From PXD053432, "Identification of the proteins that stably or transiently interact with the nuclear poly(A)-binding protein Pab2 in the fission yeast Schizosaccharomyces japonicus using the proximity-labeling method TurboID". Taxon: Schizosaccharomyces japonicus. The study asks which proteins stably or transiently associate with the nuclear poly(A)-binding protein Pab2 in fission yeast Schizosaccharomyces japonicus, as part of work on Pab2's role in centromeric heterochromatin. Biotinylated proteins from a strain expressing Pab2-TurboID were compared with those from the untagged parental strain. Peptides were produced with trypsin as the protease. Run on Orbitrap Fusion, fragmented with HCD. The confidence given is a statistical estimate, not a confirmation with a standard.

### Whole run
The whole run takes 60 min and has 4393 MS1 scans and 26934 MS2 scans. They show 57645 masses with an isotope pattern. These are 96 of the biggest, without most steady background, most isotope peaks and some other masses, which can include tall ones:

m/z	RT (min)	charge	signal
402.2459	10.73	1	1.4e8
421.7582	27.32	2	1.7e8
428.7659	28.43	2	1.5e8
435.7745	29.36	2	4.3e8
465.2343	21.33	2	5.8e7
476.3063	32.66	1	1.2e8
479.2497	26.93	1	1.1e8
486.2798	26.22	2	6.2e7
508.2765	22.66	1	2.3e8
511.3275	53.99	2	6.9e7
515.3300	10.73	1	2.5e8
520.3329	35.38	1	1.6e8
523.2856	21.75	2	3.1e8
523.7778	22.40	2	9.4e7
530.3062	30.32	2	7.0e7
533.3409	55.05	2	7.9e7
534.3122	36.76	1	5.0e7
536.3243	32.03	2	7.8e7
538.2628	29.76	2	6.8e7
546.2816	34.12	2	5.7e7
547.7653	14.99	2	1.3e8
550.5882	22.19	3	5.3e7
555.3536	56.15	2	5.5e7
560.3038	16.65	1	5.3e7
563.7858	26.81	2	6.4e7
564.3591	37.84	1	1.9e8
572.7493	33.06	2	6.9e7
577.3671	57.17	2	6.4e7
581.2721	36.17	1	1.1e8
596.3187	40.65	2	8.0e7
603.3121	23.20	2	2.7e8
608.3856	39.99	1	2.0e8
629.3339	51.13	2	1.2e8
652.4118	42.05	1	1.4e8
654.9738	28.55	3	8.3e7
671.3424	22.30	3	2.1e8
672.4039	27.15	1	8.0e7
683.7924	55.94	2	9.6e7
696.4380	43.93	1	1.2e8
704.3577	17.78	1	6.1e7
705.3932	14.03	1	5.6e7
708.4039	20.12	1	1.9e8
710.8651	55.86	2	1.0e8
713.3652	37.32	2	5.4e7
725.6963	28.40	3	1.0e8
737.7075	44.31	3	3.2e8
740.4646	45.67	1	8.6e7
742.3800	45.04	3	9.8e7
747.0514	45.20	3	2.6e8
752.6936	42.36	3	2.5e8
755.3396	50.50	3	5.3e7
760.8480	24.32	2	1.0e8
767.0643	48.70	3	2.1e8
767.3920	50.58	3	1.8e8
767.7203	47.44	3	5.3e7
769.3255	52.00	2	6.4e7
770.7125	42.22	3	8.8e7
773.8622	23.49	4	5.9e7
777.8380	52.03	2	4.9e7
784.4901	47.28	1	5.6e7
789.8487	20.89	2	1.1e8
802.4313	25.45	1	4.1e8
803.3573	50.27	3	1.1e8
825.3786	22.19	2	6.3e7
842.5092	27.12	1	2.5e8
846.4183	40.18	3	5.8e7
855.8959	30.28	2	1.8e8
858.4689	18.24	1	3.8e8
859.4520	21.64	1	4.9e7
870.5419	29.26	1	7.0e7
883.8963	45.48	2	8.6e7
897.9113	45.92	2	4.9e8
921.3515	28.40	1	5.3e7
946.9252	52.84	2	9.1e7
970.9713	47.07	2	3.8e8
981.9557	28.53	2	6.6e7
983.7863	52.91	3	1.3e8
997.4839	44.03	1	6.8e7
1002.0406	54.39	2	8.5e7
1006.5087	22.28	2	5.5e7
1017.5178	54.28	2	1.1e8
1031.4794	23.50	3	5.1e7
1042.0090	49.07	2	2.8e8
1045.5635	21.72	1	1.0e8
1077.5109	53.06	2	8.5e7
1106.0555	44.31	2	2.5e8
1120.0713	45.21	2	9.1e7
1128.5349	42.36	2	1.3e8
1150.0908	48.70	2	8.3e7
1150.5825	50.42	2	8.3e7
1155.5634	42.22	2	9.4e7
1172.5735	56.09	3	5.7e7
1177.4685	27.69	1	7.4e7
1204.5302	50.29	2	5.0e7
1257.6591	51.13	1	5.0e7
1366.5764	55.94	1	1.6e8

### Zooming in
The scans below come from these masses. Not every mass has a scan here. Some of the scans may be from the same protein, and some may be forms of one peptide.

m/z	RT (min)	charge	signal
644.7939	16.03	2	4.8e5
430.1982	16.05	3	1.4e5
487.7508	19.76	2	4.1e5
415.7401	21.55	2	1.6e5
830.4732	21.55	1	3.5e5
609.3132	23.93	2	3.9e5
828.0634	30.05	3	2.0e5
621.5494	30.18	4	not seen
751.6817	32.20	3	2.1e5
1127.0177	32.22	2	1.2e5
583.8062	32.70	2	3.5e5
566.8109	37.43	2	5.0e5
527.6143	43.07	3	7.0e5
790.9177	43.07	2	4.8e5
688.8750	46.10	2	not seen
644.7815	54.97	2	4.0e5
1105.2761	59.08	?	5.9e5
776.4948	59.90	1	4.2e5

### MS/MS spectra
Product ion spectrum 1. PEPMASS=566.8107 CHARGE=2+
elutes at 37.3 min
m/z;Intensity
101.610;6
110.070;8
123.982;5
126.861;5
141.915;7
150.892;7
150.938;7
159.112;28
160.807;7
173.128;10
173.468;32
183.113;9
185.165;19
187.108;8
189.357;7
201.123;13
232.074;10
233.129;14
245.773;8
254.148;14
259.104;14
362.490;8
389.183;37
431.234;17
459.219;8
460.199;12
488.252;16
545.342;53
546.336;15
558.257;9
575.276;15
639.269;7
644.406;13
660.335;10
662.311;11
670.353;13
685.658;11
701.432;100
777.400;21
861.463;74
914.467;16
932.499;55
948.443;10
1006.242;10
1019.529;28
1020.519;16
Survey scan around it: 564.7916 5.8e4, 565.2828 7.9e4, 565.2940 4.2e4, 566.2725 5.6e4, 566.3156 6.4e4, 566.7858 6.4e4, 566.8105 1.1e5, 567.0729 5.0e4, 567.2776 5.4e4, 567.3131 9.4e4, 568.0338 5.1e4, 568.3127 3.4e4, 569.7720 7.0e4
Assigned peaks: y(5) at 545.342, y(6) at 644.406, y(7) at 701.432, y(8) at 861.463, y(8)^2+ at 431.234, y(9) at 932.499, y(10) at 1019.529, b(2) at 201.123, b(2)-H2O at 183.113, b(3)-H2O at 254.148, a(2) at 173.128, internal VS-CO at 159.112, internal VS at 187.108, internal AC[+57.0215] at 232.074
Best hit: LSAC[+57.0215]GVSALVR (secure)
Source protein: Phosphotransferase (hxk1, B6K6J9)

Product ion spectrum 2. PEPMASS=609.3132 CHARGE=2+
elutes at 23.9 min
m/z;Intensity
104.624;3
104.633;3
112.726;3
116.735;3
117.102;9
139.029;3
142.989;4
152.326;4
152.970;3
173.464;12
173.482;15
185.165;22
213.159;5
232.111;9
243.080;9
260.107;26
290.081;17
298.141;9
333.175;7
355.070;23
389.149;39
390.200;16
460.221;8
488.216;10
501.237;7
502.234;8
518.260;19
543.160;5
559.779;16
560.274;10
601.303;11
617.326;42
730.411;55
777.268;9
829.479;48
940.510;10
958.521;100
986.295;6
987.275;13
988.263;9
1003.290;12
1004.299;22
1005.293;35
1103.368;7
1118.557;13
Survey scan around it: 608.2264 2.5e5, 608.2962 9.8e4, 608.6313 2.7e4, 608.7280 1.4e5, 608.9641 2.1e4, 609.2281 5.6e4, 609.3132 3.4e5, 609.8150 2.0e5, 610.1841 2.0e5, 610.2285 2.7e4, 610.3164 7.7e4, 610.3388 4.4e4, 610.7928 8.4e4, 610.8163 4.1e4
Assigned peaks: y(3) at 333.175, y(4) at 390.200, y(5) at 518.260, y(6) at 617.326, y(7) at 730.411, y(8) at 829.479, y(9) at 958.521, y(10) at 1118.557, y(10)^2+ at 559.779, b(2) at 260.107, b(3) at 389.149, b(4) at 488.216, b(5) at 601.303, y(5)-NH3 at 501.237, y(9)-H2O at 940.510, a(2) at 232.111, a(4) at 460.221, internal VI-CO at 185.165, internal VI at 213.159, internal C[+57.0215]E at 290.081, internal C[+57.0215]EVI at 502.234
Best hit: VC[+57.0215]EVIVQGEGK (secure)
Source protein: Phosphotransferase (hxk1, B6K6J9)

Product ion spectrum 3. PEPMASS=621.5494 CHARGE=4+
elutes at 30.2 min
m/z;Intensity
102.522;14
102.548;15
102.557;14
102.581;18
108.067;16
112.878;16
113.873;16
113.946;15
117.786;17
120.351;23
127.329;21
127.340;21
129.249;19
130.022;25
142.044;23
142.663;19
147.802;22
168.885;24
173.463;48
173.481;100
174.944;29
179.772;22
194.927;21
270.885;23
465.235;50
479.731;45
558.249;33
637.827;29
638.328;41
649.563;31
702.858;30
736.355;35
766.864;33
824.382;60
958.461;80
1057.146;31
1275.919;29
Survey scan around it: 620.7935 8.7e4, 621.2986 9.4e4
Assigned peaks: y(11)^2+ at 637.827, y(13)^2+ at 766.864, y(14)^2+ at 824.382, b(6) at 736.355, y(11)^2+ iso1 at 638.328
Best hit: TKYDVEVDEESPRPGQQTFEK at M+1 (uncertain)
Source protein: Phosphotransferase (hxk1, B6K6J9), if the peptide is right

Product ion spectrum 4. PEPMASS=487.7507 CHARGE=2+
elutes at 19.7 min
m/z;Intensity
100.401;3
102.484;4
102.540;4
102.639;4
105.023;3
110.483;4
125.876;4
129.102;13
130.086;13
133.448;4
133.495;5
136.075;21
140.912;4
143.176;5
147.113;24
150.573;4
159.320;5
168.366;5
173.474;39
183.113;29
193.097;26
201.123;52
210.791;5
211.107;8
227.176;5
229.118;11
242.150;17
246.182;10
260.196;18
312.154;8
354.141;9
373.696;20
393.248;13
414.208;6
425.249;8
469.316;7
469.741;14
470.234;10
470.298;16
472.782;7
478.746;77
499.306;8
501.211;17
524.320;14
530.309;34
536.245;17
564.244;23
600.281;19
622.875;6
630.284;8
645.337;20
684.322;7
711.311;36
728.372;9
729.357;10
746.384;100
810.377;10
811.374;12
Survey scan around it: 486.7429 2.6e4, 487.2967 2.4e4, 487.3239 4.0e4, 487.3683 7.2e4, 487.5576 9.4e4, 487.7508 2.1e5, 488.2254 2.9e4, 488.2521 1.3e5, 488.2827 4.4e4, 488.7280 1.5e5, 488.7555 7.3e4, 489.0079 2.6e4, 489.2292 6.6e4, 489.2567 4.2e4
Assigned peaks: y(1) at 147.113, y(2) at 246.182, y(3) at 393.248, y(4) at 530.309, y(5) at 645.337, y(6) at 746.384, y(6)^2+ at 373.696, b(2) at 229.118, y(1)-H2O at 129.102, y(1)-NH3 at 130.086, y(6)-H2O at 728.372, y(6)-NH3 at 729.357, b(2)-H2O at 211.107, b(3)-H2O at 312.154, b(5)-H2O at 564.244, b(6)-H2O at 711.311, b(7)-H2O at 810.377, a(2) at 201.123, parent-H2O^2+ at 478.746, internal TDH at 354.141, internal TDHF at 501.211
Best hit: EVTDHFVK (secure)
Source protein: Phosphotransferase (hxk1, B6K6J9)

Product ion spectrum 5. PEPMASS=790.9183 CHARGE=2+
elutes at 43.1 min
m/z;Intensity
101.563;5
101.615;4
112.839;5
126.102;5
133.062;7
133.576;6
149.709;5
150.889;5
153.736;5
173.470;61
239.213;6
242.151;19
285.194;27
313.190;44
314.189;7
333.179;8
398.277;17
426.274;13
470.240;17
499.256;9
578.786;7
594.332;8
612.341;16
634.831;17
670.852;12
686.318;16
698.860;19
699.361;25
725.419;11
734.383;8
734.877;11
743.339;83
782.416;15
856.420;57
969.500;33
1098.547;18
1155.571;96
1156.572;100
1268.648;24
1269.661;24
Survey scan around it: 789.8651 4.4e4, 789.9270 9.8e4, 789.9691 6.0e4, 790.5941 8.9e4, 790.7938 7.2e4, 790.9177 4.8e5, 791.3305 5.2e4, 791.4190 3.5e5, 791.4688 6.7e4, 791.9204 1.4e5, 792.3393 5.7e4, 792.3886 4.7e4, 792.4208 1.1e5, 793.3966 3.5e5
Assigned peaks: y(3) at 333.179, y(4) at 470.240, y(6) at 686.318, y(7) at 743.339, y(8) at 856.420, y(9) at 969.500, y(10) at 1098.547, y(11) at 1155.571, y(12) at 1268.648, y(12)^2+ at 634.831, y(14)^2+ at 698.860, y(15)^2+ at 734.383, b(3) at 242.151, b(4) at 313.190, b(5) at 426.274, b(7) at 612.341, b(8) at 725.419, b(7)-H2O at 594.332, a(4) at 285.194, a(5) at 398.277, parent-NH3^2+ at 782.416, y(14)^2+ iso1 at 699.361, y(11) iso1 at 1156.572, y(12) iso1 at 1269.661
Best hit: LAGAIGEILGSEHGEK (secure)
Source protein: Phosphotransferase (hxk1, B6K6J9)

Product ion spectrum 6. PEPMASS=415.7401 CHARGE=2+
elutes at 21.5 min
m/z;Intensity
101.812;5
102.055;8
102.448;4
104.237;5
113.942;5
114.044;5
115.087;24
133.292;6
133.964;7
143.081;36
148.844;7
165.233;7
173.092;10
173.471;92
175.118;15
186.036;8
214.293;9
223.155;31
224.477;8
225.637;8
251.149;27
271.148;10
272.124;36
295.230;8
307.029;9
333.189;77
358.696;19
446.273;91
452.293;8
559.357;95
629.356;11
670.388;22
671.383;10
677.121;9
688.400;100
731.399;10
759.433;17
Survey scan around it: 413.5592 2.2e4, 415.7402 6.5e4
Assigned peaks: y(1) at 175.118, y(3) at 333.189, y(4) at 446.273, y(5) at 559.357, y(6) at 688.400, y(7) at 759.433, b(2) at 143.081, b(3) at 272.124, y(6)-H2O at 670.388, a(2) at 115.087, immonium E at 102.055
Best hit: AAELIGTR (secure)
Source protein: Phosphotransferase (hxk1, B6K6J9)

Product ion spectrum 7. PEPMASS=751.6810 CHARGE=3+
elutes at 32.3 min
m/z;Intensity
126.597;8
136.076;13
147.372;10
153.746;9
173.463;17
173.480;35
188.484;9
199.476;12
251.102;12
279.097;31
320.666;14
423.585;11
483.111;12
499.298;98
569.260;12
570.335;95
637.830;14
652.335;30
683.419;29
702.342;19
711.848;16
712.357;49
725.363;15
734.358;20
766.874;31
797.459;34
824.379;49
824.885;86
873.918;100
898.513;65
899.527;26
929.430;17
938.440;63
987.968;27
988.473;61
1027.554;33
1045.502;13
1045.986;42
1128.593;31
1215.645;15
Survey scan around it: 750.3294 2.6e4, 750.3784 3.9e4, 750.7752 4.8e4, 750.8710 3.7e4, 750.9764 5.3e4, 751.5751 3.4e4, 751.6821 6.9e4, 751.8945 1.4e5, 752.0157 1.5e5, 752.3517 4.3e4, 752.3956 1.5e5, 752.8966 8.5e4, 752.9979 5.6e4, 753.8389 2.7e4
Assigned peaks: y(5) at 652.335, y(11)^2+ at 637.830, y(12)^2+ at 702.342, y(13)^2+ at 766.874, y(14)^2+ at 824.379, y(15)^2+ at 873.918, y(16)^2+ at 938.440, y(17)^2+ at 987.968, y(18)^2+ at 1045.502, b(2) at 279.097, y(16)-H2O^2+ at 929.430, a(2) at 251.102, immonium Y at 136.076, y(14)^2+ iso1 at 824.885, y(17)^2+ iso1 at 988.473
Best hit: YDVEVDEESPRPGQQTFEK (secure)
Source protein: Phosphotransferase (hxk1, B6K6J9)

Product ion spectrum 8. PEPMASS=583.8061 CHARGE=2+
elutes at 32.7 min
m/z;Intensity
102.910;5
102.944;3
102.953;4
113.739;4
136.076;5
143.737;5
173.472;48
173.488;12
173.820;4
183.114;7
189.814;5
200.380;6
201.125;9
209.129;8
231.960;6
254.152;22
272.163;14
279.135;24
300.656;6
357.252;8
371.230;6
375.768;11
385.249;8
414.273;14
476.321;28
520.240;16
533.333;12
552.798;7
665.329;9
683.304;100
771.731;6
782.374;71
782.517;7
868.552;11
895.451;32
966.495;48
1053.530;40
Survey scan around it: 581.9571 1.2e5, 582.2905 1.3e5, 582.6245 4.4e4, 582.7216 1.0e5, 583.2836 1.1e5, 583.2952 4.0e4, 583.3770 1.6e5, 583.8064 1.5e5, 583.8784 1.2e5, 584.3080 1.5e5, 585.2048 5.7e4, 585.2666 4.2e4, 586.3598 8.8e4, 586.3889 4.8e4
Assigned peaks: y(4) at 520.240, y(5) at 683.304, y(6) at 782.374, y(7) at 895.451, y(8) at 966.495, y(9) at 1053.530, b(2) at 201.125, b(3) at 272.163, b(4) at 385.249, b(2)-H2O at 183.114, b(3)-H2O at 254.152, a(4) at 357.252, internal SALV at 371.230, immonium Y at 136.076
Best hit: ISALVYDETR (secure)
Source protein: Histone H4 (hhf3, B6JV96)

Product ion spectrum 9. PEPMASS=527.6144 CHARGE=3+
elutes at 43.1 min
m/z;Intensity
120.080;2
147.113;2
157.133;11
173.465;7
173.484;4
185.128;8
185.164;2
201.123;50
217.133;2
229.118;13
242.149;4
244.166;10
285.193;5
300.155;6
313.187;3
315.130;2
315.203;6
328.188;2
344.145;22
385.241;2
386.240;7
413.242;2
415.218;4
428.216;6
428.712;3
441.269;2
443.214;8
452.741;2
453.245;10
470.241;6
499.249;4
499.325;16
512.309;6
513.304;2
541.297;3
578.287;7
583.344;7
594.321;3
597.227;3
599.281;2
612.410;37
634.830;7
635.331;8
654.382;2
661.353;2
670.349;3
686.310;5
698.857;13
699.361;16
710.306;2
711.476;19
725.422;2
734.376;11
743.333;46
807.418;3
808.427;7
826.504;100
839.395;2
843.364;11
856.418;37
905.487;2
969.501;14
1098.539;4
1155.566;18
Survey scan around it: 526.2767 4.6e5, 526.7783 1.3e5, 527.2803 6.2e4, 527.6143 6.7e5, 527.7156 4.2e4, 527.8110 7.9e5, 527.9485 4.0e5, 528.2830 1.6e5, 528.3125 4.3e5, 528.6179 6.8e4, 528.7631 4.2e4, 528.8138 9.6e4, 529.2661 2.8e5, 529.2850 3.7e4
The same neutral mass as scan 5, in a different charge state and at about the same time. The peaks in common include that scan's y(7), y(8), y(9), y(10), y(11), y(12)^2+, y(14)^2+ and y(15)^2+.
Assigned peaks: y(1) at 147.113, y(4) at 470.241, y(5) at 599.281, y(6) at 686.310, y(7) at 743.333, y(8) at 856.418, y(8)^2+ at 428.712, y(9) at 969.501, y(10) at 1098.539, y(11) at 1155.566, y(11)^2+ at 578.287, y(12)^2+ at 634.830, y(13)^2+ at 670.349, y(14)^2+ at 698.857, y(15)^2+ at 734.376, b(2) at 185.128, b(3) at 242.149, b(4) at 313.187, b(8) at 725.422, y(8)-NH3 at 839.395, b(7)-H2O at 594.321, a(2) at 157.133, a(4) at 285.193, internal IGE at 300.155, internal IGEI at 413.242, y(12)^2+ iso1 at 635.331, y(14)^2+ iso1 at 699.361
Best hit: LAGAIGEILGSEHGEK (secure)
Source protein: Phosphotransferase (hxk1, B6K6J9)
Probable co-eluting peptide: DIDVILAAPK [z=2] - b(2) at 229.118, y(2) at 244.166, y(3) at 315.203, b(3) at 344.145, y(4) at 386.240, b(4) at 443.214, y(5) at 499.325, y(6) at 612.410, y(7) at 711.476, y(8) at 826.504

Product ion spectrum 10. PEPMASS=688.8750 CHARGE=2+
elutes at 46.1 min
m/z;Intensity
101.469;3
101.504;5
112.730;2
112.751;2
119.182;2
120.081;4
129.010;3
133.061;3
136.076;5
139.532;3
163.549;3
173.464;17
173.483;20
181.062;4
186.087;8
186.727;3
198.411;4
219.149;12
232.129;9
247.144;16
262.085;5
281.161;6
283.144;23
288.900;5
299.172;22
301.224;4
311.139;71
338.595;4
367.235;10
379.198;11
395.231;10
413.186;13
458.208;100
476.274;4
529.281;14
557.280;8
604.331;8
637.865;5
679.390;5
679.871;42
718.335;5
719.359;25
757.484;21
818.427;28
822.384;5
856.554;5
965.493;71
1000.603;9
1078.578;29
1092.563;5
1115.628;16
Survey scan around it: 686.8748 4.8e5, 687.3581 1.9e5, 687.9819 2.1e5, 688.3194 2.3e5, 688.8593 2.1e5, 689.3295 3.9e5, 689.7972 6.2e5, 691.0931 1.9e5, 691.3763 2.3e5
Assigned peaks: y(4) at 476.274, y(5) at 604.331, y(6) at 719.359, y(7) at 818.427, y(8) at 965.493, y(9) at 1078.578, b(2) at 186.087, b(3) at 299.172, b(3)-H2O at 281.161, b(4)-NH3 at 395.231, parent-H2O^2+ at 679.871, immonium F at 120.081
Best hit: QGLIFVDQDITK (secure)
Source protein: Phosphotransferase (hxk1, B6K6J9)

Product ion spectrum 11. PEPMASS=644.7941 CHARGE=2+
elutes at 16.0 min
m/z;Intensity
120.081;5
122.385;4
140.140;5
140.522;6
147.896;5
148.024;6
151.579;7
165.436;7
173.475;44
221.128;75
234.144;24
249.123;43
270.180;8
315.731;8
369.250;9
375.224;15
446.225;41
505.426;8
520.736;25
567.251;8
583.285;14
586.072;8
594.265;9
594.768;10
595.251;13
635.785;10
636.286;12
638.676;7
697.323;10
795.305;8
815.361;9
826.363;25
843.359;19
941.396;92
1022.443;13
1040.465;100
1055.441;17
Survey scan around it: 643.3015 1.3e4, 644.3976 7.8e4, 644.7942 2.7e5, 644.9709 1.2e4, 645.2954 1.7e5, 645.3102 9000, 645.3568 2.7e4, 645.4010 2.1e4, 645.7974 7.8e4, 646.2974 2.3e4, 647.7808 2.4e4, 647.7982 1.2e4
Assigned peaks: y(2) at 234.144, y(4) at 446.225, y(5) at 583.285, y(6) at 697.323, y(7) at 826.363, y(8) at 941.396, y(9) at 1040.465, y(9)^2+ at 520.736, y(10)^2+ at 594.265, b(2) at 249.123, b(7) at 843.359, b(9) at 1055.441, y(9)-H2O at 1022.443, a(2) at 221.128, a(7) at 815.361, parent-H2O^2+ at 635.785, parent-NH3^2+ at 636.286, immonium F at 120.081, y(10)^2+ iso1 at 594.768
Best hit: TFVDENHPDSK (secure)
Source protein: Phosphotransferase (hxk1, B6K6J9)

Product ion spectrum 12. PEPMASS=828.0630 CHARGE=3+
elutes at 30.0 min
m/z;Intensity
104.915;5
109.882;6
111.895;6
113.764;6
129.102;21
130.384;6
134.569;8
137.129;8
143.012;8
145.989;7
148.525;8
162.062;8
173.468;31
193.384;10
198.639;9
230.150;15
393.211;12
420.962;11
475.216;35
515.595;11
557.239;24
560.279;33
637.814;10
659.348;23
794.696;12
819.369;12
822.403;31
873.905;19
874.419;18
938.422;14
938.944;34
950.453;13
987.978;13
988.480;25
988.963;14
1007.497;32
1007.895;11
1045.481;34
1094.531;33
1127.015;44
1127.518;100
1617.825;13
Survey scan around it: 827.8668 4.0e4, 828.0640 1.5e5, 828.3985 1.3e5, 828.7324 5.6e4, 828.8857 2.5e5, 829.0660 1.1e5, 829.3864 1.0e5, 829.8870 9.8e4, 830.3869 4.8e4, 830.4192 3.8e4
Compared with scan 7, this peptide measures about 229.15 Da heavier. The peaks in common include that scan's y(15)^2+, y(16)^2+, y(17)^2+ and y(18)^2+.
Assigned peaks: y(15)^2+ at 873.905, y(16)^2+ at 938.422, y(17)^2+ at 987.978, y(18)^2+ at 1045.481, y(19)^2+ at 1127.015, b(2) at 230.150, b(3) at 393.211, b(8) at 950.453, y(1)-H2O at 129.102, parent-NH3^3+ at 822.403, y(17)^2+ iso1 at 988.480, y(19)^2+ iso1 at 1127.518
Best hit: TKYDVEVDEESPRPGQQTFEK (probable)
Source protein: Phosphotransferase (hxk1, B6K6J9)

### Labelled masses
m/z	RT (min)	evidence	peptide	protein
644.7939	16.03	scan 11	TFVDENHPDSK	hxk1
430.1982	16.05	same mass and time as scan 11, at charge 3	TFVDENHPDSK	hxk1
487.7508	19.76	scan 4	EVTDHFVK	hxk1
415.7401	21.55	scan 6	AAELIGTR	hxk1
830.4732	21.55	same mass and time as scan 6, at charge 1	AAELIGTR	hxk1
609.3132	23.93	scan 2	VC[+57.0215]EVIVQGEGK	hxk1
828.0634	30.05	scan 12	TKYDVEVDEESPRPGQQTFEK	hxk1
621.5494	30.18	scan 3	TKYDVEVDEESPRPGQQTFEK at M+1 (uncertain)	hxk1, if the peptide is right
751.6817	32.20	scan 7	YDVEVDEESPRPGQQTFEK	hxk1
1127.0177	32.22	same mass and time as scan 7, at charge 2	YDVEVDEESPRPGQQTFEK	hxk1
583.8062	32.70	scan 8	ISALVYDETR	hhf3
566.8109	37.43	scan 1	LSAC[+57.0215]GVSALVR	hxk1
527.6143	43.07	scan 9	LAGAIGEILGSEHGEK	hxk1
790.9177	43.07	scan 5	LAGAIGEILGSEHGEK	hxk1
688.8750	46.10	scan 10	QGLIFVDQDITK	hxk1
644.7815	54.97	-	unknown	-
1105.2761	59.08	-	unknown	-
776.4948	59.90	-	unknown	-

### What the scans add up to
- Scans 1, 2, 4, 5, 6, 7, 9, 10, 11 and 12: 9 peptides of Phosphotransferase (hxk1, B6K6J9). These scans cover residues 47-54, 98-108, 140-150, 283-303, 324-335, 384-391, 395-405 and 431-446 of its 484 residues. Scan 3 may belong here too.